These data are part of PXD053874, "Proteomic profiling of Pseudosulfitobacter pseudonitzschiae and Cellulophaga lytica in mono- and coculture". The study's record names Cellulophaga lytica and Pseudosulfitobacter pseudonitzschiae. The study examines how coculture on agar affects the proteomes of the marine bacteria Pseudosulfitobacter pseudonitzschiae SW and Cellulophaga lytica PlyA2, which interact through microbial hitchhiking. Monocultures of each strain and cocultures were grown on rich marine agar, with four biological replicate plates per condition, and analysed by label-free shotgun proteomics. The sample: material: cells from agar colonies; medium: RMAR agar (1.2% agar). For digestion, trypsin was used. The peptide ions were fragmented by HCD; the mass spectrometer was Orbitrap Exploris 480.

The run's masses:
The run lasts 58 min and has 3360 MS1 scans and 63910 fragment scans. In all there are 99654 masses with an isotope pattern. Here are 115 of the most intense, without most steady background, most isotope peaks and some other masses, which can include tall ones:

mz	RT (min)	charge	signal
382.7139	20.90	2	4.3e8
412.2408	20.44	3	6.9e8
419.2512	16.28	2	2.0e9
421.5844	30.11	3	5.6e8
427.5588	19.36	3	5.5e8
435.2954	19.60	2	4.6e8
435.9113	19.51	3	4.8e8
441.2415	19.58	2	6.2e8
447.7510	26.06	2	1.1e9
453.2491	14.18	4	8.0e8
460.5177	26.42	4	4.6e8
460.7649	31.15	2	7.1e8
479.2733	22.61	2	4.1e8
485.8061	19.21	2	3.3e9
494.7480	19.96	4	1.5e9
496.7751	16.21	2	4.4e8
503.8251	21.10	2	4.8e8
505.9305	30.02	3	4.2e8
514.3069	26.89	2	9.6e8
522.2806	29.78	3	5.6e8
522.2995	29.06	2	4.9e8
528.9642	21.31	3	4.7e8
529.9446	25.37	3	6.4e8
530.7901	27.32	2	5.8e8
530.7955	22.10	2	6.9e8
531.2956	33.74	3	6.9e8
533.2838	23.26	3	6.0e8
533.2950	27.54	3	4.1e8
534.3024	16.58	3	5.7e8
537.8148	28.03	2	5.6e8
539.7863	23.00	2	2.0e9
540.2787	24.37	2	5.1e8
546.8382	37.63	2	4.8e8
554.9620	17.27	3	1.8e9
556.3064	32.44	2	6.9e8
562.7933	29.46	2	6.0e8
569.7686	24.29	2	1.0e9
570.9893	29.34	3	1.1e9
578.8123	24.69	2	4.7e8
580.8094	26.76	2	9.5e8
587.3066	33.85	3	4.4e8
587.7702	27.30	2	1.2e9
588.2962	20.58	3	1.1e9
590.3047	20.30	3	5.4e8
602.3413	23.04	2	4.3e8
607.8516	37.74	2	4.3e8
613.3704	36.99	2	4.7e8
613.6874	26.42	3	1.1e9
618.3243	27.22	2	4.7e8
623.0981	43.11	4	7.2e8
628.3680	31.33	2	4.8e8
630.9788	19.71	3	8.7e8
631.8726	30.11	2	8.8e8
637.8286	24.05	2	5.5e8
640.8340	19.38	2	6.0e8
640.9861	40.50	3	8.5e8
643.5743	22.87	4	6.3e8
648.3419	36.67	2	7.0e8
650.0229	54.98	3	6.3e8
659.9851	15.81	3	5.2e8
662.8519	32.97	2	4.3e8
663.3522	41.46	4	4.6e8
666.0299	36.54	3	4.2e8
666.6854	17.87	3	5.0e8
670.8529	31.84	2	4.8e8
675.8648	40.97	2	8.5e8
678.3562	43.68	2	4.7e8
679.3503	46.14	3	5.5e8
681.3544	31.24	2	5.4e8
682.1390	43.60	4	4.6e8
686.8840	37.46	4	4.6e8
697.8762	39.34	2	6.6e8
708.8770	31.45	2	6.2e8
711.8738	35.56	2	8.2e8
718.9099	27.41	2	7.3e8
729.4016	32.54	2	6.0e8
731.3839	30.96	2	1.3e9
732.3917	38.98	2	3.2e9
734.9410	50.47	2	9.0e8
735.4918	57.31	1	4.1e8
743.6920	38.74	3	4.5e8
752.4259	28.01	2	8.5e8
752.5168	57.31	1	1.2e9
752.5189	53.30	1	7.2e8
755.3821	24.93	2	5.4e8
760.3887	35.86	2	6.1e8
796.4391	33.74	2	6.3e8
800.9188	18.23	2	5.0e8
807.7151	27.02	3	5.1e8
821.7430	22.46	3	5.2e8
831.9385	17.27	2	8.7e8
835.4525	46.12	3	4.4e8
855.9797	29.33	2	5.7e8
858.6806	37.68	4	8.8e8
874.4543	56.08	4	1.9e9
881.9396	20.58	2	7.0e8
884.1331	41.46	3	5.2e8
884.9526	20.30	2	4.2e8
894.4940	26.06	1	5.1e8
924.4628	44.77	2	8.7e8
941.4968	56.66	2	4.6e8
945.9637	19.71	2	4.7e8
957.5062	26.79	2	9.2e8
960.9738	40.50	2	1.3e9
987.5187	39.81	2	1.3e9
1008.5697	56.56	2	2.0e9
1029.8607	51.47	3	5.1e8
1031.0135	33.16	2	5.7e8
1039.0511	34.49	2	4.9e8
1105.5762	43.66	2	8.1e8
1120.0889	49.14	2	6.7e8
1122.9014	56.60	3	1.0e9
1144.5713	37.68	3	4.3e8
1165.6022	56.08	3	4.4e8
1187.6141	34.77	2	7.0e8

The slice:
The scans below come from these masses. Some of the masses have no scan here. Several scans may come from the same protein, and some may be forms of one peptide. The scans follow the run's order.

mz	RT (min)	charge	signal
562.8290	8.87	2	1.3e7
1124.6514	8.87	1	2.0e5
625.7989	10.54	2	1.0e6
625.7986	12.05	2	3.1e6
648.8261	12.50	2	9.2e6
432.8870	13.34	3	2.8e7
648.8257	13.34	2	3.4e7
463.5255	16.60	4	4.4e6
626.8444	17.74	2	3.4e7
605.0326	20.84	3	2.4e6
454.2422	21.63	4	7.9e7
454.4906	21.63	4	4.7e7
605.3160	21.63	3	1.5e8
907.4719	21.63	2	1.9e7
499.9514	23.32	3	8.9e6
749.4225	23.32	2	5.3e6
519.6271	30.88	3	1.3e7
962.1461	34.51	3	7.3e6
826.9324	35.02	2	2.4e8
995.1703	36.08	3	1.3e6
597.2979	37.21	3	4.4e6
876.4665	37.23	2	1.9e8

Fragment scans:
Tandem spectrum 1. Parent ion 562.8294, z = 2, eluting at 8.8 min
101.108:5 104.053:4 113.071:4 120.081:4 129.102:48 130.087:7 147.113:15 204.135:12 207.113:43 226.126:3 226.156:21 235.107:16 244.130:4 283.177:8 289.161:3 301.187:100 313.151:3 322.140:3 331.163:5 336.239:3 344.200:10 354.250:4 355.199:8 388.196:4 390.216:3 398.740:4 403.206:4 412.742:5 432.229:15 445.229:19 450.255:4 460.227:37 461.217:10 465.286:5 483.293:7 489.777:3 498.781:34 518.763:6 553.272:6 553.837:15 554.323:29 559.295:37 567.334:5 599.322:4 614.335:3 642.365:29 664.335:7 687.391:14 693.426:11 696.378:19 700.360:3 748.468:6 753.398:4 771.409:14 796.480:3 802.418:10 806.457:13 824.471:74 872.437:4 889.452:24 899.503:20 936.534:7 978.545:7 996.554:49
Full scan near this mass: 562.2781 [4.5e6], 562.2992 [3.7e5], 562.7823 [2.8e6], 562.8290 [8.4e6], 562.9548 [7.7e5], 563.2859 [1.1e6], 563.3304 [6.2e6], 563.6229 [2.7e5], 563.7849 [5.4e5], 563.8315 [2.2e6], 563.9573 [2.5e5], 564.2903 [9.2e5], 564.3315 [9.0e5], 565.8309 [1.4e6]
Assignments: 147.113 -> y1+ +K; 204.135 -> y2+ +G; 301.187 -> y3+ +P; 432.229 -> y4+ +M; 642.365 -> y6+ +PI; 771.409 -> y7+ +E; 899.503 -> y8+ +K; 450.255 -> y8++; 996.554 -> y9+ +P; 498.781 -> y9++; 226.156 -> b2+ +KP; 354.250 -> b3+ +K; 483.293 -> b4+ +E; 693.426 -> b6+ +PI; 824.471 -> b7+ +M; 412.742 -> b7++; 978.545 -> b9+ +PG; 489.777 -> b9++; 129.102 -> y1-H2O+; 130.087 -> y1-NH3+; 283.177 -> y3-H2O+; 753.398 -> y7-H2O+; 336.239 -> b3-H2O+; 465.286 -> b4-H2O+; 806.457 -> b7-H2O+; 101.108 -> a1+; 796.480 -> a7+; 355.199 -> internal PKE; 696.378 -> internal PKEPIM; 104.053 -> immonium M
Likeliest peptide: KPKEPIMPGK - 99%
From: DUF1573 domain-containing protein (Celly_0580, F0RAM2)

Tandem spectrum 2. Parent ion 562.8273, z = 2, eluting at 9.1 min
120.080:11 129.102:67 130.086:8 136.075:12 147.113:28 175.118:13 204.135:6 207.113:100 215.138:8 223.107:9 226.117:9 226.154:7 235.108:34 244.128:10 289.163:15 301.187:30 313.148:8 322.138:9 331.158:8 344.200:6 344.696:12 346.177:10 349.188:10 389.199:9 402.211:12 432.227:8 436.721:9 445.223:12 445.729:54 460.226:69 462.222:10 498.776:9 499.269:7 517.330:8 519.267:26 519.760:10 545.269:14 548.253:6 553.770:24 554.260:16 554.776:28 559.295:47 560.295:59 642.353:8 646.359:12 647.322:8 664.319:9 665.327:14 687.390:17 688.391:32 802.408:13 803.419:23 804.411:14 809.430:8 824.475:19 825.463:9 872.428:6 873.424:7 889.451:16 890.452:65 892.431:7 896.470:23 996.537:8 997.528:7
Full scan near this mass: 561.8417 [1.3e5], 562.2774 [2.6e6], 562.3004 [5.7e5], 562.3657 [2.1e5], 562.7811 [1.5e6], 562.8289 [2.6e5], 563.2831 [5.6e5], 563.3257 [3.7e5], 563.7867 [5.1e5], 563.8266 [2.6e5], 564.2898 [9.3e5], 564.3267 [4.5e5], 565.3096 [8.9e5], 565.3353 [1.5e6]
Same precursor as scan 1 and at about the same time. Recurring here: scan 1's b7+, y1+, y2+, y3+, y4+, y6+, y9+ and y9++.
Assignments: 147.113 -> y1+ +K; 204.135 -> y2+ +G; 301.187 -> y3+ +P; 432.227 -> y4+ +M; 642.353 -> y6+ +PI; 996.537 -> y9+ +PKE; 498.776 -> y9++; 226.154 -> b2+ +KP; 824.475 -> b7+; 129.102 -> y1-H2O+; 130.086 -> y1-NH3+
Likeliest peptide: KPKEPIMPGK - 90%
From: DUF1573 domain-containing protein (Celly_0580, F0RAM2)

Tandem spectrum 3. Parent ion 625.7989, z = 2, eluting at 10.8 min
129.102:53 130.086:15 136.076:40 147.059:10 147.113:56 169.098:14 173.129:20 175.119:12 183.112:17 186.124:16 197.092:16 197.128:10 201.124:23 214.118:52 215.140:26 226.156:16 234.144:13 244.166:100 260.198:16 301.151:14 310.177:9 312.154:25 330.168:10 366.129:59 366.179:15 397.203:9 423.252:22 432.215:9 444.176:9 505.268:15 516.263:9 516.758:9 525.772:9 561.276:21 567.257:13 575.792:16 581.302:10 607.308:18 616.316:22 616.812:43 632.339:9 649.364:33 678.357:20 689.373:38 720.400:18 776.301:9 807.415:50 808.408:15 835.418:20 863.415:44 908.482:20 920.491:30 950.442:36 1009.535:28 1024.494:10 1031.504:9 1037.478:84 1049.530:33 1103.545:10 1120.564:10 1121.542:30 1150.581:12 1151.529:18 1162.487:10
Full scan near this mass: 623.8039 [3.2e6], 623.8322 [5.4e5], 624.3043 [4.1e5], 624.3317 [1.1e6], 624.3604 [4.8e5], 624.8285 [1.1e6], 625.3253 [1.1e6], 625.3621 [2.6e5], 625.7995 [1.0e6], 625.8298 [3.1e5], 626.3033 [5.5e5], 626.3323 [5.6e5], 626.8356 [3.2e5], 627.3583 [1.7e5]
Assignments: 147.113 -> y1+ +K; 244.166 -> y2+ +P; 632.339 -> y5+ +C[+71.0371]TI; 689.373 -> y6+ +G; 863.415 -> y7+ +C[+71.0371]; 432.215 -> y7++; 950.442 -> y8+ +S; 1037.478 -> y9+ +S; 1151.529 -> y10+ +N; 214.118 -> b2+ +VN; 301.151 -> b3+ +S; 129.102 -> y1-H2O+; 130.086 -> y1-NH3+; 226.156 -> y2-H2O+; 567.257 -> y10-H2O++; 197.092 -> b2-NH3+; 186.124 -> a2+
Likeliest peptide: VNSSC[+71.0371]GC[+71.0371]TIPK - 90%
From: DUF1573 domain-containing protein (Celly_0580, F0RAM2)

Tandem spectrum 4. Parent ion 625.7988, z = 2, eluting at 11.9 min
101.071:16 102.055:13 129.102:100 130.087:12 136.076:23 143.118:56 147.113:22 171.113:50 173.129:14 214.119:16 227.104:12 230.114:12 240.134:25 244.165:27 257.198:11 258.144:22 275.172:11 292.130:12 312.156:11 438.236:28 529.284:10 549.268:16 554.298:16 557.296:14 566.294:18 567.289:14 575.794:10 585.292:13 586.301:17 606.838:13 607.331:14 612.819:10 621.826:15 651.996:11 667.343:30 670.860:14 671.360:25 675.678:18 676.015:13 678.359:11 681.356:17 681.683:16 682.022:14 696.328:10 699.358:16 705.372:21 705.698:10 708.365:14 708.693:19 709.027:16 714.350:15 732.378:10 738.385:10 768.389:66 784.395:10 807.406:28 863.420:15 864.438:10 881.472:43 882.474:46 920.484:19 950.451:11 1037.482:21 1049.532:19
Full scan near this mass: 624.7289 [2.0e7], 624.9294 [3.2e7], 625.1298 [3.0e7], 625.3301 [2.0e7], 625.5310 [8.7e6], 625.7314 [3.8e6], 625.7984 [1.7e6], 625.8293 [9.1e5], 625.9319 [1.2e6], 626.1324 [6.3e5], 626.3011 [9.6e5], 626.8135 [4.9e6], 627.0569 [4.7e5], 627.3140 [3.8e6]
Same precursor as scan 3. The peaks in common include that scan's b2+, y1+, y2+, y7+, y8+ and y9+.
Assignments: 147.113 -> y1+ +K; 244.165 -> y2+ +P; 863.420 -> y7+; 950.451 -> y8+ +S; 1037.482 -> y9+ +S; 214.119 -> b2+ +VN; 129.102 -> y1-H2O+; 130.087 -> y1-NH3+; 671.360 -> y6-H2O+
Likeliest peptide: VNSSC[+71.0371]GC[+71.0371]TIPK - 90%
From: DUF1573 domain-containing protein (Celly_0580, F0RAM2)

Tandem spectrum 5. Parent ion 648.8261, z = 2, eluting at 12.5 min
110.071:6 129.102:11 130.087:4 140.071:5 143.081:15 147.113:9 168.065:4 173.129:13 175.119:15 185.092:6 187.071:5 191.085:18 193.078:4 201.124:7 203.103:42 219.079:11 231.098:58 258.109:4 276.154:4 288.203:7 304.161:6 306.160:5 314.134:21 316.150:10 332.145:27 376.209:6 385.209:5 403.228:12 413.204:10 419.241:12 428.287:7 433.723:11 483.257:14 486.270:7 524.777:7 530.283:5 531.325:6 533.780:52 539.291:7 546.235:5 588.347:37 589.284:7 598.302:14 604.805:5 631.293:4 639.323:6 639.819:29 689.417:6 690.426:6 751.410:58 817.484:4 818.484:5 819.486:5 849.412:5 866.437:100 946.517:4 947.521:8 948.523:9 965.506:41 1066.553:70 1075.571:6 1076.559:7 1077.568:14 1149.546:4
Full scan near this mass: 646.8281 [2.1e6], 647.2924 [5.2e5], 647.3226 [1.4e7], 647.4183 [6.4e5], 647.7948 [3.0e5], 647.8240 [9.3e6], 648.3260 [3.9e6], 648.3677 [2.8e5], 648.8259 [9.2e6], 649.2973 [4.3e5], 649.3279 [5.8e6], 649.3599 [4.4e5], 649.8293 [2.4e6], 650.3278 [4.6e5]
Assignments: 175.119 -> y1+ +R; 304.161 -> y2+ +E; 403.228 -> y3+ +V; 531.325 -> y4+ +K; 588.347 -> y5+ +G; 751.410 -> y6+ +Y; 376.209 -> y6++; 866.437 -> y7+ +D; 433.723 -> y7++; 965.506 -> y8+ +V; 483.257 -> y8++; 1066.553 -> y9+ +T; 533.780 -> y9++; 598.302 -> y10++ +E; 231.098 -> b2+ +TE; 332.145 -> b3+ +T; 849.412 -> y7-NH3+; 524.777 -> y9-H2O++; 314.134 -> b3-H2O+; 413.204 -> b4-H2O+; 203.103 -> a2+; 639.819 -> p-H2O++; 173.129 -> internal TV-CO; 201.124 -> internal TV; 316.150 -> internal TVD
Likeliest peptide: TETVDYGKVER - 99%
From: DUF1573 domain-containing protein (Celly_0580, F0RAM2)

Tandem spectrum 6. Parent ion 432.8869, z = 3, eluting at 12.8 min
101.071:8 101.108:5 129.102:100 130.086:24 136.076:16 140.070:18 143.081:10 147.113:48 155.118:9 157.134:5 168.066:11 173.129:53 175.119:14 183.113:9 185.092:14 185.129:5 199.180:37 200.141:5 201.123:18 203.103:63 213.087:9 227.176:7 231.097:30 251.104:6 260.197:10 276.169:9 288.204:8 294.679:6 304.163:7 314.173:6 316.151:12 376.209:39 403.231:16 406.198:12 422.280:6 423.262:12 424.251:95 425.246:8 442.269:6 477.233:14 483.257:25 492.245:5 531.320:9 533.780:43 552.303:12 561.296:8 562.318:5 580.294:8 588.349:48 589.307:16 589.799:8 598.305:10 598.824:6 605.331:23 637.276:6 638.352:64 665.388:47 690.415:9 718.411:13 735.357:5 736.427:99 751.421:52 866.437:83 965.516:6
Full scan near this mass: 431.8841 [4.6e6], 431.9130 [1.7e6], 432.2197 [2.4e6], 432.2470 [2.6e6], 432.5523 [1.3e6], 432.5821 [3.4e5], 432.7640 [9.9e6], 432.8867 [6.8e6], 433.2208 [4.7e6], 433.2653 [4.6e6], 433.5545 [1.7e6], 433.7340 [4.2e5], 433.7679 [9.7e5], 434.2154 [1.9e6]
Same neutral mass as scan 5, at another charge and at about the same time. Recurring here: scan 5's y5+, y6+, y6++, y7+, y8+, y8++, y9++ and y10++.
Assignments: 175.119 -> y1+ +R; 304.163 -> y2+ +E; 403.231 -> y3+ +V; 531.320 -> y4+ +K; 588.349 -> y5+ +G; 294.679 -> y5++; 751.421 -> y6+ +Y; 376.209 -> y6++; 866.437 -> y7+ +D; 965.516 -> y8+ +V; 483.257 -> y8++; 533.780 -> y9++ +T; 598.305 -> y10++ +E; 231.097 -> b2+ +TE; 589.799 -> y10-NH3++; 213.087 -> b2-H2O+; 203.103 -> a2+; 316.151 -> internal TVD; 101.108 -> immonium K; 136.076 -> immonium Y
Likeliest peptide: TETVDYGKVER - 99%
From: DUF1573 domain-containing protein (Celly_0580, F0RAM2)
Likely co-fragmented peptide: KAIEYIK (2+, m/z 432.76): 147.113 -> y1+; 200.141 -> b2+; 260.197 -> y2+; 423.262 -> y3+; 442.269 -> b4+; 552.303 -> y4+; 605.331 -> b5+; 665.388 -> y5+; 718.411 -> b6+; 736.427 -> y6+

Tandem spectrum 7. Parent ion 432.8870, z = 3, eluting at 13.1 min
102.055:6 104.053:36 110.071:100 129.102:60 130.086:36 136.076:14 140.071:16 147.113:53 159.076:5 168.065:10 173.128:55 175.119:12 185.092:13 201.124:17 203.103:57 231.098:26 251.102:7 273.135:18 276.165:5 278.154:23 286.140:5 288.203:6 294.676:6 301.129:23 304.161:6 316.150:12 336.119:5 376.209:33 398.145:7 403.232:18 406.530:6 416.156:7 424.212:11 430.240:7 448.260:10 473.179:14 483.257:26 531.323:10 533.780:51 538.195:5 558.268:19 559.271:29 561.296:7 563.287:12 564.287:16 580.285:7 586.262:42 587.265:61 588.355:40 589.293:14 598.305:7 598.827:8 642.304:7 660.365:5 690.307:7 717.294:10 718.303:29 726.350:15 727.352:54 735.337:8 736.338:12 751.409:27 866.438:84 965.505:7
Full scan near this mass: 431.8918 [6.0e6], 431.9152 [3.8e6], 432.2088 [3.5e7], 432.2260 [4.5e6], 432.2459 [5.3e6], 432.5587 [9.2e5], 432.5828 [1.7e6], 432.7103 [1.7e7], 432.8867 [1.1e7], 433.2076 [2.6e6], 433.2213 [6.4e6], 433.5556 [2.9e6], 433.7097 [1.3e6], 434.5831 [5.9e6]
The same precursor as scan 6 and at about the same time. Shared peaks include scan 6's y5++, y6+, y6++, y7+, y8+, y8++, y9++ and y10++.
Assignments: 175.119 -> y1+ +R; 304.161 -> y2+ +E; 403.232 -> y3+ +V; 531.323 -> y4+ +K; 294.676 -> y5++ +G; 751.409 -> y6+ +Y; 376.209 -> y6++; 866.438 -> y7+ +D; 965.505 -> y8+ +V; 483.257 -> y8++; 533.780 -> y9++ +T; 598.305 -> y10++ +E; 231.098 -> b2+ +TE; 589.293 -> y10-H2O++; 203.103 -> a2+; 316.150 -> internal TVD; 336.119 -> internal DYG; 102.055 -> immonium E; 136.076 -> immonium Y
Likeliest peptide: TETVDYGKVER - 99%
From: DUF1573 domain-containing protein (Celly_0580, F0RAM2)
Likely co-fragmented peptide: HYDGLMK (2+, m/z 432.21): 147.113 -> y1+; 278.154 -> y2+; 301.129 -> b2+; 416.156 -> b3+; 448.260 -> y4+; 473.179 -> b4+; 563.287 -> y5+; 586.262 -> b5+; 726.350 -> y6+

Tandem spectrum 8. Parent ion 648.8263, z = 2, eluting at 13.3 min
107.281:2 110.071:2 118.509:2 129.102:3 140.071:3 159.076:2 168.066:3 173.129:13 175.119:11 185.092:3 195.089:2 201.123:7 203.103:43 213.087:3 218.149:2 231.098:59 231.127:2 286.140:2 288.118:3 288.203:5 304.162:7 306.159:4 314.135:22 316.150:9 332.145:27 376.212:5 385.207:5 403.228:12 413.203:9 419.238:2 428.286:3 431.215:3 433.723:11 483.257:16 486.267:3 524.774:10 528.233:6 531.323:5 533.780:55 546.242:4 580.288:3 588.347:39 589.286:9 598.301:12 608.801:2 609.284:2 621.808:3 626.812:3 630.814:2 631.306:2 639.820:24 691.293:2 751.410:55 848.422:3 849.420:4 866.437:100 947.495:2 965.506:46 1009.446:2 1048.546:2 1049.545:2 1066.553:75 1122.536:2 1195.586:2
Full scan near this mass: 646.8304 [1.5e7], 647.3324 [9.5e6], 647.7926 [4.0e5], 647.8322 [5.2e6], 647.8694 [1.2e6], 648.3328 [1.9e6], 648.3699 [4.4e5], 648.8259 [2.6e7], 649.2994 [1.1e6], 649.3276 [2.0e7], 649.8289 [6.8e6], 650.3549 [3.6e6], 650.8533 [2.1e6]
The same precursor as scan 5. Shared peaks include scan 5's y6++, y7+, y7++, y8+, y8++, y9+, y9++ and y10++.
Assignments: 175.119 -> y1+ +R; 304.162 -> y2+ +E; 403.228 -> y3+ +V; 531.323 -> y4+ +K; 588.347 -> y5+ +G; 751.410 -> y6+ +Y; 376.212 -> y6++; 866.437 -> y7+ +D; 433.723 -> y7++; 965.506 -> y8+ +V; 483.257 -> y8++; 1066.553 -> y9+ +T; 533.780 -> y9++; 1195.586 -> y10+ +E; 598.301 -> y10++; 231.098 -> b2+ +TE; 332.145 -> b3+ +T; 431.215 -> b4+ +V; 546.242 -> b5+ +D; 1122.536 -> b10+; 848.422 -> y7-H2O+; 947.495 -> y8-H2O+; 1048.546 -> y9-H2O+; 524.774 -> y9-H2O++; 213.087 -> b2-H2O+; 314.135 -> b3-H2O+; 413.203 -> b4-H2O+; 528.233 -> b5-H2O+; 691.293 -> b6-H2O+; 203.103 -> a2+; 639.820 -> p-H2O++; 173.129 -> internal TV-CO; 201.123 -> internal TV; 316.150 -> internal TVD; 1049.545 -> y9-H2O+ isotope
Likeliest peptide: TETVDYGKVER - 99%
From: DUF1573 domain-containing protein (Celly_0580, F0RAM2)

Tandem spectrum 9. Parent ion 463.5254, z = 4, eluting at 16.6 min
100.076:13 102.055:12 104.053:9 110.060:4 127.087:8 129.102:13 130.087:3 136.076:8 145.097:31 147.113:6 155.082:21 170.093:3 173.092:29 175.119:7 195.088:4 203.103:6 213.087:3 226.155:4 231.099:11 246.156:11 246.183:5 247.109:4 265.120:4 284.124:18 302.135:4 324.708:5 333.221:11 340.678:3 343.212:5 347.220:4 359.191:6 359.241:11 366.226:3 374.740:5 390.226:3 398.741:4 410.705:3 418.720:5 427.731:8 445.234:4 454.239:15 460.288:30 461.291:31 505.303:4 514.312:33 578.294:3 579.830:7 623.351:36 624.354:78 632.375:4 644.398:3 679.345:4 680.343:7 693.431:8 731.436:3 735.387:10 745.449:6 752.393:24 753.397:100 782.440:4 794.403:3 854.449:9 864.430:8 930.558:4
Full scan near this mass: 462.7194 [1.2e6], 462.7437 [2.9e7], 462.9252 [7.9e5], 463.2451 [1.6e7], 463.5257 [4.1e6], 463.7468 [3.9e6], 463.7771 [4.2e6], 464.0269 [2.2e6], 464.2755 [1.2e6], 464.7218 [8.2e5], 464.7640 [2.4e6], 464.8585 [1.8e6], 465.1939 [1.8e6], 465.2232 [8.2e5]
Against scan 1, this peptide measures about 726.43 Da heavier. Shared peaks include scan 1's b2+, b6+ and y1+. Shifted by that mass: scan 1's y2+ to 930.558 (y9+ here).
Assignments: 147.113 -> y1+ +K; 246.183 -> y2+ +V; 644.398 -> y6+; 745.449 -> y7+ +T; 930.558 -> y9+ +GK; 514.312 -> y10++ +P; 343.212 -> y10+++; 579.830 -> y11++ +M; 226.155 -> b2+ +KP; 693.431 -> b6+; 347.220 -> b6++; 129.102 -> y1-H2O+; 130.087 -> y1-NH3+; 505.303 -> y10-H2O++; 624.354 -> b12-NH3++; 102.055 -> immonium E; 104.053 -> immonium M
Likeliest peptide: KPKEPIMPGKTGVIEVK - 99%
From: DUF1573 domain-containing protein (Celly_0580, F0RAM2)
Likely co-fragmented peptide: ATEYTLAR (2+, m/z 462.74): 173.092 -> b2+; 175.119 -> y1+; 246.156 -> y2+; 302.135 -> b3+; 359.241 -> y3+; 460.288 -> y4+; 623.351 -> y5+; 752.393 -> y6+

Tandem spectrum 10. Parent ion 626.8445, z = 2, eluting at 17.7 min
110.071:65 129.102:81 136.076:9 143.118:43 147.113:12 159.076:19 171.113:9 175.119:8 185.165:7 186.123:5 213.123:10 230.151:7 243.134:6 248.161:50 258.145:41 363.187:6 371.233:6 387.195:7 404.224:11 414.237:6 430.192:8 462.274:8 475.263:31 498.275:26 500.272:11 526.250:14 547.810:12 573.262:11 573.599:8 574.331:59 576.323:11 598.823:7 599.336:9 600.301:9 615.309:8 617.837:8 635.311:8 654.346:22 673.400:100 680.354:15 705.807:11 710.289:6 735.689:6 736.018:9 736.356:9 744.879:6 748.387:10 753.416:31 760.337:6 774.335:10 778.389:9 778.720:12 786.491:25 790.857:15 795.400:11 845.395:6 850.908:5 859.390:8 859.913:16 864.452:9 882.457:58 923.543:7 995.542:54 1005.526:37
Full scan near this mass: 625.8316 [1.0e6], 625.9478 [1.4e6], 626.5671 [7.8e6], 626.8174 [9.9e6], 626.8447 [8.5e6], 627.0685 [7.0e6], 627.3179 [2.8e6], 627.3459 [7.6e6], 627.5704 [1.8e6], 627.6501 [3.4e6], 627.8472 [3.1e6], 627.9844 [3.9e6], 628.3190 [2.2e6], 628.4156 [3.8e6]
Assignments: 147.113 -> y1+ +K; 248.161 -> y2+ +T; 363.187 -> y3+ +D; 526.250 -> y4+ +Y; 654.346 -> y5+ +K; 753.416 -> y6+ +V; 882.457 -> y7+ +E; 995.542 -> y8+ +I; 498.275 -> y8++; 547.810 -> y9++ +V; 576.323 -> y10++ +G; 159.076 -> b2+ +TG; 258.145 -> b3+ +V; 371.233 -> b4+ +I; 500.272 -> b5+ +E; 599.336 -> b6+ +V; 1005.526 -> b9+ +KYD; 129.102 -> y1-H2O+; 864.452 -> y7-H2O+; 230.151 -> a3+; 617.837 -> p-H2O++; 136.076 -> immonium Y
Likeliest peptide: TGVIEVKYDTK - 99%
From: DUF1573 domain-containing protein (Celly_0580, F0RAM2)

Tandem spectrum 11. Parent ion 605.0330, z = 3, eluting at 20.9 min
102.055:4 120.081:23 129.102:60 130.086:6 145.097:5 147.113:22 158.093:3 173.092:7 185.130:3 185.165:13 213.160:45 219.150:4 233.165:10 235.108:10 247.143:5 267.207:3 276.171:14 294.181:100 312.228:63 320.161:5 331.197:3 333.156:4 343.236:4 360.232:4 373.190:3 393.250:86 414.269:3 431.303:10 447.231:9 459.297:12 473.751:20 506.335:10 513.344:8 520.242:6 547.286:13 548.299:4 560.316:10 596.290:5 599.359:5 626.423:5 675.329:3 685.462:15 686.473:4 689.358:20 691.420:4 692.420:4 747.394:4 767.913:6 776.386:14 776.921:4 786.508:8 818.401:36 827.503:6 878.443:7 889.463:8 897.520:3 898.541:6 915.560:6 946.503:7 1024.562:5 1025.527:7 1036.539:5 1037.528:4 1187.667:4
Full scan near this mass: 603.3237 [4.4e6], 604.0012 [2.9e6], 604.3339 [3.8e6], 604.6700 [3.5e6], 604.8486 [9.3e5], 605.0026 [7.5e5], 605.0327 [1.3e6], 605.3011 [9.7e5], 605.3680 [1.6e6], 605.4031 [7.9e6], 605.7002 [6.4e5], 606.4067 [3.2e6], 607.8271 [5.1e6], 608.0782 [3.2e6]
Assignments: 147.113 -> y1+ +K; 685.462 -> y6+; 343.236 -> y6++; 786.508 -> y7+ +T; 915.560 -> y8+ +E; 1187.667 -> y11+ +SNA; 414.269 -> b4+; 513.344 -> b5+ +V; 626.423 -> b6+ +I; 827.503 -> b8+ +SN; 898.541 -> b9+ +A; 129.102 -> y1-H2O+; 130.086 -> y1-NH3+; 691.420 -> y13-H2O++; 599.359 -> p-NH3+++; 102.055 -> immonium E
Likeliest peptide: KAITVISNAETPTKVLK - 90%
From: DUF1573 domain-containing protein (Celly_0580, F0RAM2)

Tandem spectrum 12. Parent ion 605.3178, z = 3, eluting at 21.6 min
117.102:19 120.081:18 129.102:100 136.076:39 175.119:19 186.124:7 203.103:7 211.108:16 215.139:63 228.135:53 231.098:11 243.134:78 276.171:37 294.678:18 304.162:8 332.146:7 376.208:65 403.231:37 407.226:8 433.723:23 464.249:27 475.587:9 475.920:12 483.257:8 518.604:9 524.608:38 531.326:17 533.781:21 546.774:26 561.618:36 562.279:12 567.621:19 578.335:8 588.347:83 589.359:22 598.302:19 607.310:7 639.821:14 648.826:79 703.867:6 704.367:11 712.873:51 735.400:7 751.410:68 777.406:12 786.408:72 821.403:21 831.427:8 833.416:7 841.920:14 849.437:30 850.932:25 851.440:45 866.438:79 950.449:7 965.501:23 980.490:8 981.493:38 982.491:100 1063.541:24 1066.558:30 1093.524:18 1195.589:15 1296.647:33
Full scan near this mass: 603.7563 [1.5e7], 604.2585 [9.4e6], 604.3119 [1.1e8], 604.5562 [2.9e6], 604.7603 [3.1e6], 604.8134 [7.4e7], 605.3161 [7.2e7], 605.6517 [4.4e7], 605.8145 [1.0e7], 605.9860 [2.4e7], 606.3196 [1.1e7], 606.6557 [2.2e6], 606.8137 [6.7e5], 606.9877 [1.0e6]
Relative to scan 7, the neutral mass is about 517.29 Da heavier. Shared peaks include that scan's y5++, y6+, y6++, y7+, y8+, y8++, y9++ and y10++.
Assignments: 175.119 -> y1+ +R; 304.162 -> y2+ +E; 403.231 -> y3+ +V; 531.326 -> y4+ +K; 588.347 -> y5+ +G; 294.678 -> y5++; 751.410 -> y6+ +Y; 376.208 -> y6++; 866.438 -> y7+ +D; 433.723 -> y7++; 965.501 -> y8+ +V; 483.257 -> y8++; 1066.558 -> y9+ +T; 533.781 -> y9++; 1195.589 -> y10+ +E; 598.302 -> y10++; 1296.647 -> y11+ +T; 648.826 -> y11++; 712.873 -> y12++ +K; 475.587 -> y12+++; 786.408 -> y13++ +F; 524.608 -> y13+++; 850.932 -> y14++ +E; 567.621 -> y14+++; 243.134 -> b2+ +IE; 849.437 -> b7+; 1063.541 -> b9+ +VD; 639.821 -> y11-H2O++; 703.867 -> y12-H2O++; 704.367 -> y12-NH3++; 777.406 -> y13-H2O++; 841.920 -> y14-H2O++; 831.427 -> b7-H2O+; 215.139 -> a2+; 186.124 -> internal GK; 203.103 -> internal TE-CO; 231.098 -> internal TE; 276.171 -> internal FK; 332.146 -> internal TET; 120.081 -> immonium F; 136.076 -> immonium Y; 475.920 -> y12+++ isotope; 851.440 -> y14++ isotope
Likeliest peptide: IEFKTETVDYGKVER - 99%
From: DUF1573 domain-containing protein (Celly_0580, F0RAM2)

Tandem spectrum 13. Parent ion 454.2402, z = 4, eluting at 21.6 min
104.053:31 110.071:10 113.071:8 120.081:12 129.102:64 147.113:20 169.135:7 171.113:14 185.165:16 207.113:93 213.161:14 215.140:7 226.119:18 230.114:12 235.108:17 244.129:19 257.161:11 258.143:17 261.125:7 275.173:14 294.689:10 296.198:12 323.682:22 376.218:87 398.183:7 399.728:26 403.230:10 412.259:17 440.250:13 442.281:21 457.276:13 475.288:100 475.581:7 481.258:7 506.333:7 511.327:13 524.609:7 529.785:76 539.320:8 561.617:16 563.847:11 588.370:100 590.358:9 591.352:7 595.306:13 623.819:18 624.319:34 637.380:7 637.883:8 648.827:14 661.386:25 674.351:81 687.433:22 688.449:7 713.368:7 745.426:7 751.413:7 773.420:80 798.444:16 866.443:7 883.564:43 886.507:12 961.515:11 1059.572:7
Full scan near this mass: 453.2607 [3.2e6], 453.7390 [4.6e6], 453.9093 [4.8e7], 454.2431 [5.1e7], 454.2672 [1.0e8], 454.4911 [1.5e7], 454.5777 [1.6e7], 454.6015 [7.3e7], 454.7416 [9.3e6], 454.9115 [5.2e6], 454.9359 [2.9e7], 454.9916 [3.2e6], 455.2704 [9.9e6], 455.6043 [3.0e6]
The same neutral mass as scan 12, in a different charge state and at about the same time. Recurring here: that scan's y3+, y6+, y7+, y11++, y12+++ and y13+++.
Assignments: 403.230 -> y3+ +VER; 751.413 -> y6+ +YGK; 866.443 -> y7+ +D; 648.827 -> y11++; 475.581 -> y12+++ +K; 524.609 -> y13+++ +F; 257.161 -> y4-H2O++; 215.140 -> a2+; 120.081 -> immonium F
Likeliest peptide: IEFKTETVDYGKVER - 75%; else something unlisted - 25%
From: DUF1573 domain-containing protein (Celly_0580, F0RAM2), if the peptide is right
Likely co-fragmented peptide: SFDKPVVIVTQK (3+, m/z 454.27): 147.113 -> y1+; 235.108 -> b2+; 275.173 -> y2+; 376.218 -> y3+; 475.288 -> y4+; 588.370 -> y5+; 674.351 -> b6+; 773.420 -> b7+; 883.564 -> y8+; 886.507 -> b8+

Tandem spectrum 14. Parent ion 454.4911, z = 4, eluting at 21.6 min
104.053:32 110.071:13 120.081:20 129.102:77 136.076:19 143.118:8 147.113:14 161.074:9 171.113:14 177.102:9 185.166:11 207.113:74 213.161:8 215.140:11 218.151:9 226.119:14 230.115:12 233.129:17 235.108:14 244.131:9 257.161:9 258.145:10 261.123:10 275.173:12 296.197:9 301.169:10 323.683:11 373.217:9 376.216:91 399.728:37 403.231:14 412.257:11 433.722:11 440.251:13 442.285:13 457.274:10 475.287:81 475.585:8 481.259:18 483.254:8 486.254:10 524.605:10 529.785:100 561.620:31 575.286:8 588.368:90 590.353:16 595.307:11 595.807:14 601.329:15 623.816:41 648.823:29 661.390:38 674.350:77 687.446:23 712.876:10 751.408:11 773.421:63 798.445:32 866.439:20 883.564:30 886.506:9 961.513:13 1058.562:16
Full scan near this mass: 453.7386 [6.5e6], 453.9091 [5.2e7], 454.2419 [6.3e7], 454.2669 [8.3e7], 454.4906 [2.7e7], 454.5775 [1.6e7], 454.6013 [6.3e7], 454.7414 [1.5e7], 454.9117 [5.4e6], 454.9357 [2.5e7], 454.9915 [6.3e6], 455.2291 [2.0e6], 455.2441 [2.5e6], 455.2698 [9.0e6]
Assignments: 403.231 -> y3+ +VER; 751.408 -> y6+ +YGK; 376.216 -> y6++; 866.439 -> y7+ +D; 433.722 -> y7++; 483.254 -> y8++ +V; 648.823 -> y11++ +TET; 712.876 -> y12++ +K; 475.585 -> y12+++; 524.605 -> y13+++ +F; 257.161 -> y4-H2O++; 601.329 -> b5-H2O+; 301.169 -> b5-H2O++; 215.140 -> a2+; 120.081 -> immonium F; 136.076 -> immonium Y
Likeliest peptide: IEFKTETVDYGKVER at M+1 - 99%
From: DUF1573 domain-containing protein (Celly_0580, F0RAM2)

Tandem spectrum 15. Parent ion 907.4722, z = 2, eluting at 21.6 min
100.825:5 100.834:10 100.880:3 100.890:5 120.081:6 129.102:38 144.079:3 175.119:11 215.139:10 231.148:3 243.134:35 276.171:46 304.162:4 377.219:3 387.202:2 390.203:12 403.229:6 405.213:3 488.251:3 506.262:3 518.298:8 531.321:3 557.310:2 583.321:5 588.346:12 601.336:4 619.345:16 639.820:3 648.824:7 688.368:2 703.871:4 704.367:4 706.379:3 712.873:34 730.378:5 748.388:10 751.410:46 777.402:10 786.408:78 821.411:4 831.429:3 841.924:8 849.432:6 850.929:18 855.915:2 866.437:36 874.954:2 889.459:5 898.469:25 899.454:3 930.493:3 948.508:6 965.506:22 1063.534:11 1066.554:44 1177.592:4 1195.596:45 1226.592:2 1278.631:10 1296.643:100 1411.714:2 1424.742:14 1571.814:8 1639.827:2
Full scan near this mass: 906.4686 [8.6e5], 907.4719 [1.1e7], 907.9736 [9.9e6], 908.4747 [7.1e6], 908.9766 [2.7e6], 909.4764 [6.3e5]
Same neutral mass as scan 12, at another charge and at about the same time. Recurring here: that scan's y8+, y9+, y10+, y11+, y11++, y12++, y13++ and y14++.
Assignments: 175.119 -> y1+ +R; 304.162 -> y2+ +E; 403.229 -> y3+ +V; 531.321 -> y4+ +K; 588.346 -> y5+ +G; 751.410 -> y6+ +Y; 866.437 -> y7+ +D; 965.506 -> y8+ +V; 1066.554 -> y9+ +T; 1195.596 -> y10+ +E; 1296.643 -> y11+ +T; 648.824 -> y11++; 1424.742 -> y12+ +K; 712.873 -> y12++; 1571.814 -> y13+ +F; 786.408 -> y13++; 850.929 -> y14++ +E; 243.134 -> b2+ +IE; 390.203 -> b3+ +F; 518.298 -> b4+ +K; 619.345 -> b5+ +T; 748.388 -> b6+ +E; 849.432 -> b7+ +T; 948.508 -> b8+ +V; 1063.534 -> b9+ +D; 1226.592 -> b10+ +Y; 1411.714 -> b12+ +GK; 1639.827 -> b14+ +VE; 1177.592 -> y10-H2O+; 1278.631 -> y11-H2O+; 639.820 -> y11-H2O++; 703.871 -> y12-H2O++; 777.402 -> y13-H2O++; 841.924 -> y14-H2O++; 601.336 -> b5-H2O+; 730.378 -> b6-H2O+; 831.429 -> b7-H2O+; 930.493 -> b8-H2O+; 215.139 -> a2+; 898.469 -> p-H2O++; 276.171 -> internal FK; 377.219 -> internal FKT; 387.202 -> internal EFK-H2O; 405.213 -> internal EFK; 506.262 -> internal EFKT; 120.081 -> immonium F; 704.367 -> y12-H2O++ isotope
Likeliest peptide: IEFKTETVDYGKVER - 99%
From: DUF1573 domain-containing protein (Celly_0580, F0RAM2)

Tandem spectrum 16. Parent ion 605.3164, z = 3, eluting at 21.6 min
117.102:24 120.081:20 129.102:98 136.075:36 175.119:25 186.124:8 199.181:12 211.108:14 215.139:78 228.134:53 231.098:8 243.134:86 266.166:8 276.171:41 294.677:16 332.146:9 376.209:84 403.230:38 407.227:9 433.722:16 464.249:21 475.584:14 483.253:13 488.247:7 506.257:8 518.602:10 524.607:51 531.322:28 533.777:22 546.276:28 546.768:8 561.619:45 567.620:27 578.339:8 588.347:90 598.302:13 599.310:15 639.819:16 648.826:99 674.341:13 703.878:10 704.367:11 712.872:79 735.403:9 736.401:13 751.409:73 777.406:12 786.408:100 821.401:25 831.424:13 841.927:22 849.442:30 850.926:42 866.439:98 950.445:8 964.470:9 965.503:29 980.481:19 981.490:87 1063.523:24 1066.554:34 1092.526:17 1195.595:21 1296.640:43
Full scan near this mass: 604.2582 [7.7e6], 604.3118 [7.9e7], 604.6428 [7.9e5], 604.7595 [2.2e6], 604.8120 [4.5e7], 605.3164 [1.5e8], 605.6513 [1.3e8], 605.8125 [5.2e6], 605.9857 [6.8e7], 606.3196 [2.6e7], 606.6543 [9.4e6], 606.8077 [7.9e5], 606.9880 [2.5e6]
Same neutral mass as scan 15, at another charge and at about the same time. Recurring here: scan 15's y8+, y9+, y10+, y11+, y11++, y12++, y13++ and y14++.
Assignments: 175.119 -> y1+ +R; 403.230 -> y3+ +VE; 531.322 -> y4+ +K; 266.166 -> y4++; 588.347 -> y5+ +G; 294.677 -> y5++; 751.409 -> y6+ +Y; 376.209 -> y6++; 866.439 -> y7+ +D; 433.722 -> y7++; 965.503 -> y8+ +V; 483.253 -> y8++; 1066.554 -> y9+ +T; 533.777 -> y9++; 1195.595 -> y10+ +E; 598.302 -> y10++; 1296.640 -> y11+ +T; 648.826 -> y11++; 712.872 -> y12++ +K; 475.584 -> y12+++; 786.408 -> y13++ +F; 524.607 -> y13+++; 850.926 -> y14++ +E; 567.620 -> y14+++; 243.134 -> b2+ +IE; 849.442 -> b7+; 1063.523 -> b9+ +VD; 639.819 -> y11-H2O++; 777.406 -> y13-H2O++; 841.927 -> y14-H2O++; 831.424 -> b7-H2O+; 215.139 -> a2+; 599.310 -> p-H2O+++; 186.124 -> internal GK; 231.098 -> internal TE; 276.171 -> internal FK; 332.146 -> internal TET; 506.257 -> internal EFKT; 120.081 -> immonium F; 136.075 -> immonium Y
Likeliest peptide: IEFKTETVDYGKVER - 99%
From: DUF1573 domain-containing protein (Celly_0580, F0RAM2)
Likely co-fragmented peptide: VQMNSAIGPYK (2+, m/z 604.31): 228.134 -> b2+; 407.227 -> y3+; 464.249 -> y4+; 735.403 -> y7+; 980.481 -> y9+

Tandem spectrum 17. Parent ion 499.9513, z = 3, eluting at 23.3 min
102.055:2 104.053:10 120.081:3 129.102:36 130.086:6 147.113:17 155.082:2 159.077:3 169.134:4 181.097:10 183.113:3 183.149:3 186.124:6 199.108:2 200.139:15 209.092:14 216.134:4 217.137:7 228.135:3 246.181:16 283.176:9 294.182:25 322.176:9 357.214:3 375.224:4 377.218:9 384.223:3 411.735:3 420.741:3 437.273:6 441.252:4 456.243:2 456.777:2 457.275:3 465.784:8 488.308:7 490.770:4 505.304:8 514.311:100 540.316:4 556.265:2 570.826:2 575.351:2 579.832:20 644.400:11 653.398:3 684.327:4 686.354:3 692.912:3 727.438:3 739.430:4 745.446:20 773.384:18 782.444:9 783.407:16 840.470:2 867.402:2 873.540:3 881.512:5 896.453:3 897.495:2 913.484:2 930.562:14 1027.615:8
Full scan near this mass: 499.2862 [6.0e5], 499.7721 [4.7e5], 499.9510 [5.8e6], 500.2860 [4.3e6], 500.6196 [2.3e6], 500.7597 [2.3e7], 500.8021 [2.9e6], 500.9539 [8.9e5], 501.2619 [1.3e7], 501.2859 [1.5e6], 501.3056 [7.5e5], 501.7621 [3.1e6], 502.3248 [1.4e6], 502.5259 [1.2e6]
Against scan 9, the neutral mass is about 353.24 Da lighter. The peaks in common include that scan's y1+, y2+, y6+, y7+, y9+, y10++ and y11++.
Assignments: 147.113 -> y1+ +K; 246.181 -> y2+ +V; 375.224 -> y3+ +E; 488.308 -> y4+ +I; 644.400 -> y6+ +GV; 745.446 -> y7+ +T; 873.540 -> y8+ +K; 437.273 -> y8++; 930.562 -> y9+ +G; 465.784 -> y9++; 1027.615 -> y10+ +P; 514.311 -> y10++; 579.832 -> y11++ +M; 129.102 -> y1-H2O+; 130.086 -> y1-NH3+; 357.214 -> y3-H2O+; 727.438 -> y7-H2O+; 456.777 -> y9-H2O++; 457.275 -> y9-NH3++; 505.304 -> y10-H2O++; 570.826 -> y11-H2O++; 209.092 -> b2-H2O+; 322.176 -> b3-H2O+; 102.055 -> a1+; 199.108 -> a2+; 155.082 -> internal PG; 159.077 -> internal TG; 186.124 -> internal GK; 283.176 -> internal PGK; 384.223 -> internal PGKT; 540.316 -> internal PGKTGV; 104.053 -> immonium M
Likeliest peptide: EPIMPGKTGVIEVK - 99%
From: DUF1573 domain-containing protein (Celly_0580, F0RAM2)

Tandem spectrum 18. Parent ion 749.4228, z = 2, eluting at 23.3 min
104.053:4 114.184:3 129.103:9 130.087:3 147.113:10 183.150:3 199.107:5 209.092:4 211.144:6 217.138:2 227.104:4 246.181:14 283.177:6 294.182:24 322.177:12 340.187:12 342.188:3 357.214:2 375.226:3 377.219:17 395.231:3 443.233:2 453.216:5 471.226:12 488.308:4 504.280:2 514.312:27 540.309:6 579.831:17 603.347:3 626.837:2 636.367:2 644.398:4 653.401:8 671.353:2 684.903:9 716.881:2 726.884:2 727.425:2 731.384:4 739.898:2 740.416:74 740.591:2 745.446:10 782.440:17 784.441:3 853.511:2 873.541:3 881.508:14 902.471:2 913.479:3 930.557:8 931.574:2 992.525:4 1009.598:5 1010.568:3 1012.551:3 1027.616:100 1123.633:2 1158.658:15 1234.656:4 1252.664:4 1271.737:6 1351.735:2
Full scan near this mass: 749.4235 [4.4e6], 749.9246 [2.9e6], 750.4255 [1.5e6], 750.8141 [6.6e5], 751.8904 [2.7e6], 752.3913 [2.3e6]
The same neutral mass as scan 17, in a different charge state and at about the same time. Recurring here: scan 17's y4+, y6+, y7+, y8+, y9+, y10+, y10++ and y11++.
Assignments: 147.113 -> y1+ +K; 246.181 -> y2+ +V; 375.226 -> y3+ +E; 488.308 -> y4+ +I; 644.398 -> y6+ +GV; 745.446 -> y7+ +T; 873.541 -> y8+ +K; 930.557 -> y9+ +G; 1027.616 -> y10+ +P; 514.312 -> y10++; 1158.658 -> y11+ +M; 579.831 -> y11++; 1271.737 -> y12+ +I; 636.367 -> y12++; 684.903 -> y13++ +P; 227.104 -> b2+ +EP; 340.187 -> b3+ +I; 471.226 -> b4+ +M; 1123.633 -> b11+; 1252.664 -> b12+ +E; 626.837 -> b12++; 1351.735 -> b13+ +V; 129.103 -> y1-H2O+; 130.087 -> y1-NH3+; 357.214 -> y3-H2O+; 1009.598 -> y10-H2O+; 209.092 -> b2-H2O+; 322.177 -> b3-H2O+; 453.216 -> b4-H2O+; 992.525 -> b10-H2O+; 1234.656 -> b12-H2O+; 199.107 -> a2+; 443.233 -> a4+; 740.416 -> p-H2O++; 183.150 -> internal PI-CO; 211.144 -> internal PI; 283.177 -> internal PGK; 104.053 -> immonium M
Likeliest peptide: EPIMPGKTGVIEVK - 99%
From: DUF1573 domain-containing protein (Celly_0580, F0RAM2)

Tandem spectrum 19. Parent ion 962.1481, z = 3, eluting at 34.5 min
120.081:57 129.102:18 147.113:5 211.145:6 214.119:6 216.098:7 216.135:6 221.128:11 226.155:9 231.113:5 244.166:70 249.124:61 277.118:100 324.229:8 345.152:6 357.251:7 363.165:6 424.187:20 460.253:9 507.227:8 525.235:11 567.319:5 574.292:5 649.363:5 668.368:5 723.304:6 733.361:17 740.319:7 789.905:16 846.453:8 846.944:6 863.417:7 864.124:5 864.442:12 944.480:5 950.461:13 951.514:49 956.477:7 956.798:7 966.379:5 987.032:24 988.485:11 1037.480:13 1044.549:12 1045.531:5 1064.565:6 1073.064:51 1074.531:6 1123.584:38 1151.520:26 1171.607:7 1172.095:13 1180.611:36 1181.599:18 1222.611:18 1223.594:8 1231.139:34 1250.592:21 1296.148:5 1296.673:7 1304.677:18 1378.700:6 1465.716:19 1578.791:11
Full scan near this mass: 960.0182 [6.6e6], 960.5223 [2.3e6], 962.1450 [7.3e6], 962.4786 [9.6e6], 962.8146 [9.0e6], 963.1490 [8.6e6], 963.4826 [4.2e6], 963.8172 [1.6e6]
Against scan 3, the neutral mass is about 1633.84 Da heavier. The peaks in common include that scan's y1+, y2+, y7+, y8+, y9+ and y10+.
Assignments: 147.113 -> y1+ +K; 244.166 -> y2+ +P; 357.251 -> y3+ +I; 863.417 -> y7+; 950.461 -> y8+ +S; 1037.480 -> y9+ +S; 1151.520 -> y10+ +N; 1250.592 -> y11+ +V; 1378.700 -> y12+ +K; 1465.716 -> y13+ +S; 733.361 -> y13++; 1578.791 -> y14+ +I; 789.905 -> y14++; 846.453 -> y15++ +I; 951.514 -> y17++ +PL; 987.032 -> y18++ +A; 1044.549 -> y19++ +D; 1073.064 -> y20++ +G; 1123.584 -> y21++ +T; 1180.611 -> y22++ +N; 1231.139 -> y23++ +T; 1304.677 -> y24++ +F; 277.118 -> b2+ +FE; 424.187 -> b3+ +F; 525.235 -> b4+ +T; 740.319 -> b6+ +NT; 129.102 -> y1-H2O+; 226.155 -> y2-H2O+; 1171.607 -> y22-H2O++; 1172.095 -> y22-NH3++; 1222.611 -> y23-NH3++; 1296.148 -> y24-NH3++; 507.227 -> b4-H2O+; 723.304 -> b6-NH3+; 966.379 -> b9-NH3+; 249.124 -> a2+; 956.477 -> p-NH3+++; 211.145 -> internal PL; 214.119 -> internal VN; 216.098 -> internal TN; 216.135 -> internal SK; 324.229 -> internal PLI; 363.165 -> internal FTN; 120.081 -> immonium F
Likeliest peptide: FEFTNTGDAPLIISKVNSSC[+71.0371]GC[+71.0371]TIPK - 90%
From: DUF1573 domain-containing protein (Celly_0580, F0RAM2)

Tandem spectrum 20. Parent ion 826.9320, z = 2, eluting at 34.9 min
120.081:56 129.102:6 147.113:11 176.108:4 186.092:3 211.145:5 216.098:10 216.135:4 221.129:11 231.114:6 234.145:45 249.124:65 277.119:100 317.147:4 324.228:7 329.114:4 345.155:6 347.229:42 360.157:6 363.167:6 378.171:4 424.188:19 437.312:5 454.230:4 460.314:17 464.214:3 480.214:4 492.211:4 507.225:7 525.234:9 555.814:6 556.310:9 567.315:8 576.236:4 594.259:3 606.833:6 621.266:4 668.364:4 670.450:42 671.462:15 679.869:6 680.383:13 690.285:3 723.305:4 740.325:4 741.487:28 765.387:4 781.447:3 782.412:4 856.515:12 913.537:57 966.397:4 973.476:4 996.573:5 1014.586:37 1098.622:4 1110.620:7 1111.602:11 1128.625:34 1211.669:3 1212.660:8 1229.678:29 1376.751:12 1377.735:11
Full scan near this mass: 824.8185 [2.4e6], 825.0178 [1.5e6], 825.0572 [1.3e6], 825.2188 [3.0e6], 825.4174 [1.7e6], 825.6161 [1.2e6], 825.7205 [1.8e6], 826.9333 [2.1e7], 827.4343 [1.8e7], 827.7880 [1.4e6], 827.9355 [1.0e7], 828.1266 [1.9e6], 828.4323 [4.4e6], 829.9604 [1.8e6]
Relative to scan 19, the neutral mass is about 1231.57 Da lighter. Recurring here: scan 19's b2+, b3+, b4+, b6+ and y1+. Moved by the same mass: that scan's y13+ to 234.145 (y2+ here).
Assignments: 147.113 -> y1+ +K; 234.145 -> y2+ +S; 347.229 -> y3+ +I; 460.314 -> y4+ +I; 670.450 -> y6+ +PL; 741.487 -> y7+ +A; 856.515 -> y8+ +D; 913.537 -> y9+ +G; 1014.586 -> y10+ +T; 1128.625 -> y11+ +N; 1229.678 -> y12+ +T; 1376.751 -> y13+ +F; 277.119 -> b2+ +FE; 424.188 -> b3+ +F; 525.234 -> b4+ +T; 740.325 -> b6+ +NT; 129.102 -> y1-H2O+; 216.135 -> y2-H2O+; 996.573 -> y10-H2O+; 1110.620 -> y11-H2O+; 1111.602 -> y11-NH3+; 555.814 -> y11-H2O++; 556.310 -> y11-NH3++; 1211.669 -> y12-H2O+; 1212.660 -> y12-NH3+; 606.833 -> y12-NH3++; 679.869 -> y13-H2O++; 507.225 -> b4-H2O+; 621.266 -> b5-H2O+; 723.305 -> b6-NH3+; 249.124 -> a2+; 211.145 -> internal PL; 216.098 -> internal TN; 317.147 -> internal TNT; 324.228 -> internal PLI; 345.155 -> internal FTN-H2O; 363.167 -> internal FTN; 437.312 -> internal PLII; 464.214 -> internal FTNT; 492.211 -> internal EFTN; 120.081 -> immonium F
Likeliest peptide: FEFTNTGDAPLIISK - 99%
From: DUF1573 domain-containing protein (Celly_0580, F0RAM2)

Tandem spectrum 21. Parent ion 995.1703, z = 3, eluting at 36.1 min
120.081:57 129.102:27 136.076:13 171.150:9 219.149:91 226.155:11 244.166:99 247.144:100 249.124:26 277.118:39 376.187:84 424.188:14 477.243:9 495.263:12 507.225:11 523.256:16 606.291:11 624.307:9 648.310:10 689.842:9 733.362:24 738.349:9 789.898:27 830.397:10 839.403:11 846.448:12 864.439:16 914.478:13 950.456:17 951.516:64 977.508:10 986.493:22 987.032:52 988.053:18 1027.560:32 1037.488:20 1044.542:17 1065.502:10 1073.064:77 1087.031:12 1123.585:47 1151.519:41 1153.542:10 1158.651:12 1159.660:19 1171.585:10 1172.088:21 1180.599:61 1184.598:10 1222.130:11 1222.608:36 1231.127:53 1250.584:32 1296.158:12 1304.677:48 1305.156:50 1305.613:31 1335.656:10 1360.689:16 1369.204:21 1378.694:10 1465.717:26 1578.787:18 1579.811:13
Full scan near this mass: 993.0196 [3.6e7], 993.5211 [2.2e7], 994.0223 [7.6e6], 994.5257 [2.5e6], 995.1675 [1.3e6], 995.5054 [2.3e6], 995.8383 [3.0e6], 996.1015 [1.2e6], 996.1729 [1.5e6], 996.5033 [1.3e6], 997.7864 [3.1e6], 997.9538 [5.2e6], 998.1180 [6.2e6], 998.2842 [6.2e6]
Relative to scan 19, the neutral mass is about 99.07 Da heavier. The peaks in common include that scan's y17++, y18++, y19++, y20++, y21++, y22++, y23++ and y24++. Shifted by that mass: scan 19's b2+ to 376.187 (b3+ here), b3+ to 523.256 (b4+ here), b4+ to 624.307 (b5+ here), b6+ to 839.403 (b7+ here).
Assignments: 244.166 -> y2+ +PK; 950.456 -> y8+; 1037.488 -> y9+ +S; 1151.519 -> y10+ +N; 1250.584 -> y11+ +V; 1378.694 -> y12+ +K; 689.842 -> y12++; 1465.717 -> y13+ +S; 733.362 -> y13++; 1578.787 -> y14+ +I; 789.898 -> y14++; 846.448 -> y15++ +I; 951.516 -> y17++ +PL; 987.032 -> y18++ +A; 1044.542 -> y19++ +D; 1073.064 -> y20++ +G; 1123.585 -> y21++ +T; 1180.599 -> y22++ +N; 1231.127 -> y23++ +T; 1304.677 -> y24++ +F; 1369.204 -> y25++ +E; 247.144 -> b2+ +VF; 376.187 -> b3+ +E; 523.256 -> b4+ +F; 624.307 -> b5+ +T; 738.349 -> b6+ +N; 839.403 -> b7+ +T; 129.102 -> y1-H2O+; 226.155 -> y2-H2O+; 1360.689 -> y12-H2O+; 1171.585 -> y22-H2O++; 1172.088 -> y22-NH3++; 1222.130 -> y23-H2O++; 1222.608 -> y23-NH3++; 1296.158 -> y24-NH3++; 606.291 -> b5-H2O+; 1305.613 -> b24-NH3++; 219.149 -> a2+; 495.263 -> a4+; 249.124 -> internal FT; 277.118 -> internal FE; 424.188 -> internal FEF; 120.081 -> immonium F
Likeliest peptide: VFEFTNTGDAPLIISKVNSSC[+71.0371]GC[+71.0371]TIPK - 90%
From: DUF1573 domain-containing protein (Celly_0580, F0RAM2)

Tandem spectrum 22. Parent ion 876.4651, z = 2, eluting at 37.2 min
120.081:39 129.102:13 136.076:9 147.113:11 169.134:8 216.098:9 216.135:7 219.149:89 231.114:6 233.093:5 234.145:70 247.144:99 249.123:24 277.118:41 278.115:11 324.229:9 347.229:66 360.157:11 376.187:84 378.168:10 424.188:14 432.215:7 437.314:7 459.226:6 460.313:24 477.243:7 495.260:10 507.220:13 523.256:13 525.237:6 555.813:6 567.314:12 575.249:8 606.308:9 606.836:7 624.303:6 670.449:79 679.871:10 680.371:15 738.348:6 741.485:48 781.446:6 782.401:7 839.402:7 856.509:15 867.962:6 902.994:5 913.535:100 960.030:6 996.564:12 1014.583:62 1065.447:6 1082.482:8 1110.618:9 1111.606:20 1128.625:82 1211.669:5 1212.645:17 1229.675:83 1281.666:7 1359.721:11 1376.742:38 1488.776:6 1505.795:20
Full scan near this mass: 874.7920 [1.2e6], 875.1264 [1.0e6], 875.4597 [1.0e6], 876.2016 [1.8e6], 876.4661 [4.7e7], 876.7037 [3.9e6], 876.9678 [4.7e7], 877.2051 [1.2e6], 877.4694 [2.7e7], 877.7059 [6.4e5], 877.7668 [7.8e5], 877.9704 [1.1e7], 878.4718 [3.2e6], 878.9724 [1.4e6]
Compared with scan 20, the neutral mass is about 99.07 Da heavier. Recurring here: scan 20's y6+, y7+, y8+, y9+, y10+, y11+, y12+ and y13+. Moved by the same mass: that scan's b2+ to 376.187 (b3+ here), b3+ to 523.256 (b4+ here), b4+ to 624.303 (b5+ here).
Assignments: 147.113 -> y1+ +K; 234.145 -> y2+ +S; 347.229 -> y3+ +I; 460.313 -> y4+ +I; 670.449 -> y6+ +PL; 741.485 -> y7+ +A; 856.509 -> y8+ +D; 913.535 -> y9+ +G; 1014.583 -> y10+ +T; 1128.625 -> y11+ +N; 1229.675 -> y12+ +T; 1376.742 -> y13+ +F; 1505.795 -> y14+ +E; 247.144 -> b2+ +VF; 376.187 -> b3+ +E; 523.256 -> b4+ +F; 624.303 -> b5+ +T; 738.348 -> b6+ +N; 1082.482 -> b10+; 129.102 -> y1-H2O+; 216.135 -> y2-H2O+; 996.564 -> y10-H2O+; 1110.618 -> y11-H2O+; 1111.606 -> y11-NH3+; 555.813 -> y11-H2O++; 1211.669 -> y12-H2O+; 1212.645 -> y12-NH3+; 1359.721 -> y13-NH3+; 679.871 -> y13-H2O++; 1065.447 -> b10-NH3+; 219.149 -> a2+; 495.260 -> a4+; 216.098 -> internal TN; 231.114 -> internal FT-H2O; 249.123 -> internal FT; 277.118 -> internal FE; 324.229 -> internal PLI; 360.157 -> internal EFT-H2O; 378.168 -> internal EFT; 424.188 -> internal FEF; 437.314 -> internal PLII; 525.237 -> internal FEFT; 120.081 -> immonium F; 680.371 -> y13-H2O++ isotope
Likeliest peptide: VFEFTNTGDAPLIISK - 99%
From: DUF1573 domain-containing protein (Celly_0580, F0RAM2)

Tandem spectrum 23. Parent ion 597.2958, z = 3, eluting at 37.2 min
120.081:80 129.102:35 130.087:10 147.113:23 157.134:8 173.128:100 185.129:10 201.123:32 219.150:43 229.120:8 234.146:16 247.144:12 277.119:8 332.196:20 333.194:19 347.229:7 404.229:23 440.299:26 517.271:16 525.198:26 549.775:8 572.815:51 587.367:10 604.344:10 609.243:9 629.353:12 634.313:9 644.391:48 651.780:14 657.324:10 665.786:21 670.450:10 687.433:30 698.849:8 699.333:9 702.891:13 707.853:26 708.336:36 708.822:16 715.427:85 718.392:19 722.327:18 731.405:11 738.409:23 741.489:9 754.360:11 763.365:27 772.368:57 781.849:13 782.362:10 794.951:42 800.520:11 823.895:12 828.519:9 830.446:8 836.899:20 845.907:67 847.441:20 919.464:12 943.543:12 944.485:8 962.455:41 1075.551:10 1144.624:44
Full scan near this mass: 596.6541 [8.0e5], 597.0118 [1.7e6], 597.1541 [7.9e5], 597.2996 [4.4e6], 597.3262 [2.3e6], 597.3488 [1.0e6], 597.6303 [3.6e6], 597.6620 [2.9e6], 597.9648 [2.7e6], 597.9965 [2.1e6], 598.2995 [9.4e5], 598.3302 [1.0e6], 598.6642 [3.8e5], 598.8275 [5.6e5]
Against scan 22, the neutral mass is about 37.95 Da heavier. Shared peaks include scan 22's b2+, y1+, y2+, y3+, y6+ and y7+.
Assignments: 147.113 -> y1+ +K; 234.146 -> y2+ +S; 347.229 -> y3+ +I; 670.450 -> y6+ +PLI; 741.489 -> y7+ +A; 634.313 -> y12++; 707.853 -> y13++ +F; 772.368 -> y14++ +E; 845.907 -> y15++ +F; 247.144 -> b2+ +VF; 129.102 -> y1-H2O+; 130.087 -> y1-NH3+; 698.849 -> y13-H2O++; 699.333 -> y13-NH3++; 763.365 -> y14-H2O++; 836.899 -> y15-H2O++; 219.150 -> a2+; 120.081 -> immonium F
Likeliest peptide: VFEFTNTGDAPLIISK with a calcium ion in place of two protons (+37.947 Da) (unlocalised) - 90%
From: DUF1573 domain-containing protein (Celly_0580, F0RAM2)

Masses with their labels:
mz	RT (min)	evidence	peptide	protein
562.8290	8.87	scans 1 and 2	KPKEPIMPGK	DUF1573 domain-containing protein (F0RAM2)
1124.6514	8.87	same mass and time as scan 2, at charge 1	KPKEPIMPGK	DUF1573 domain-containing protein (F0RAM2)
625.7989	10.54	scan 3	VNSSC[+71.0371]GC[+71.0371]TIPK	DUF1573 domain-containing protein (F0RAM2)
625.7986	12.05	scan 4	VNSSC[+71.0371]GC[+71.0371]TIPK	DUF1573 domain-containing protein (F0RAM2)
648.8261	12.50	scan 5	TETVDYGKVER	DUF1573 domain-containing protein (F0RAM2)
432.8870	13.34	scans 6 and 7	TETVDYGKVER	DUF1573 domain-containing protein (F0RAM2)
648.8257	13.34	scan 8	TETVDYGKVER	DUF1573 domain-containing protein (F0RAM2)
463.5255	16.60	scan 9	KPKEPIMPGKTGVIEVK	DUF1573 domain-containing protein (F0RAM2)
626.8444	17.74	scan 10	TGVIEVKYDTK	DUF1573 domain-containing protein (F0RAM2)
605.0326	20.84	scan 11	KAITVISNAETPTKVLK	DUF1573 domain-containing protein (F0RAM2)
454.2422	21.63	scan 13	IEFKTETVDYGKVER (uncertain)	DUF1573 domain-containing protein (F0RAM2), if the peptide is right
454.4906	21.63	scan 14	IEFKTETVDYGKVER at M+1	DUF1573 domain-containing protein (F0RAM2)
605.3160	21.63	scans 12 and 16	IEFKTETVDYGKVER	DUF1573 domain-containing protein (F0RAM2)
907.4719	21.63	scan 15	IEFKTETVDYGKVER	DUF1573 domain-containing protein (F0RAM2)
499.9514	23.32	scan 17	EPIMPGKTGVIEVK	DUF1573 domain-containing protein (F0RAM2)
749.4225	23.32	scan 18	EPIMPGKTGVIEVK	DUF1573 domain-containing protein (F0RAM2)
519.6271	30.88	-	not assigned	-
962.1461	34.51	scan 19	FEFTNTGDAPLIISKVNSSC[+71.0371]GC[+71.0371]TIPK	DUF1573 domain-containing protein (F0RAM2)
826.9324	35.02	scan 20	FEFTNTGDAPLIISK	DUF1573 domain-containing protein (F0RAM2)
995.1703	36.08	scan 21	VFEFTNTGDAPLIISKVNSSC[+71.0371]GC[+71.0371]TIPK	DUF1573 domain-containing protein (F0RAM2)
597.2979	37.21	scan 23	VFEFTNTGDAPLIISK with a calcium ion in place of two protons (+37.947 Da) (unlocalised)	DUF1573 domain-containing protein (F0RAM2)
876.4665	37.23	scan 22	VFEFTNTGDAPLIISK	DUF1573 domain-containing protein (F0RAM2)

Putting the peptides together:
- Scans 1, 2, 3, 4, 5, 6, 7, 8, 9, 10, 11, 12, 14, 15, 16, 17, 18, 19, 20, 21, 22 and 23: 12 peptides of DUF1573 domain-containing protein (Celly_0580, F0RAM2). These scans cover residues 27-41, 48-95 and 103-119 of its 132 residues. Scan 13 may belong here too.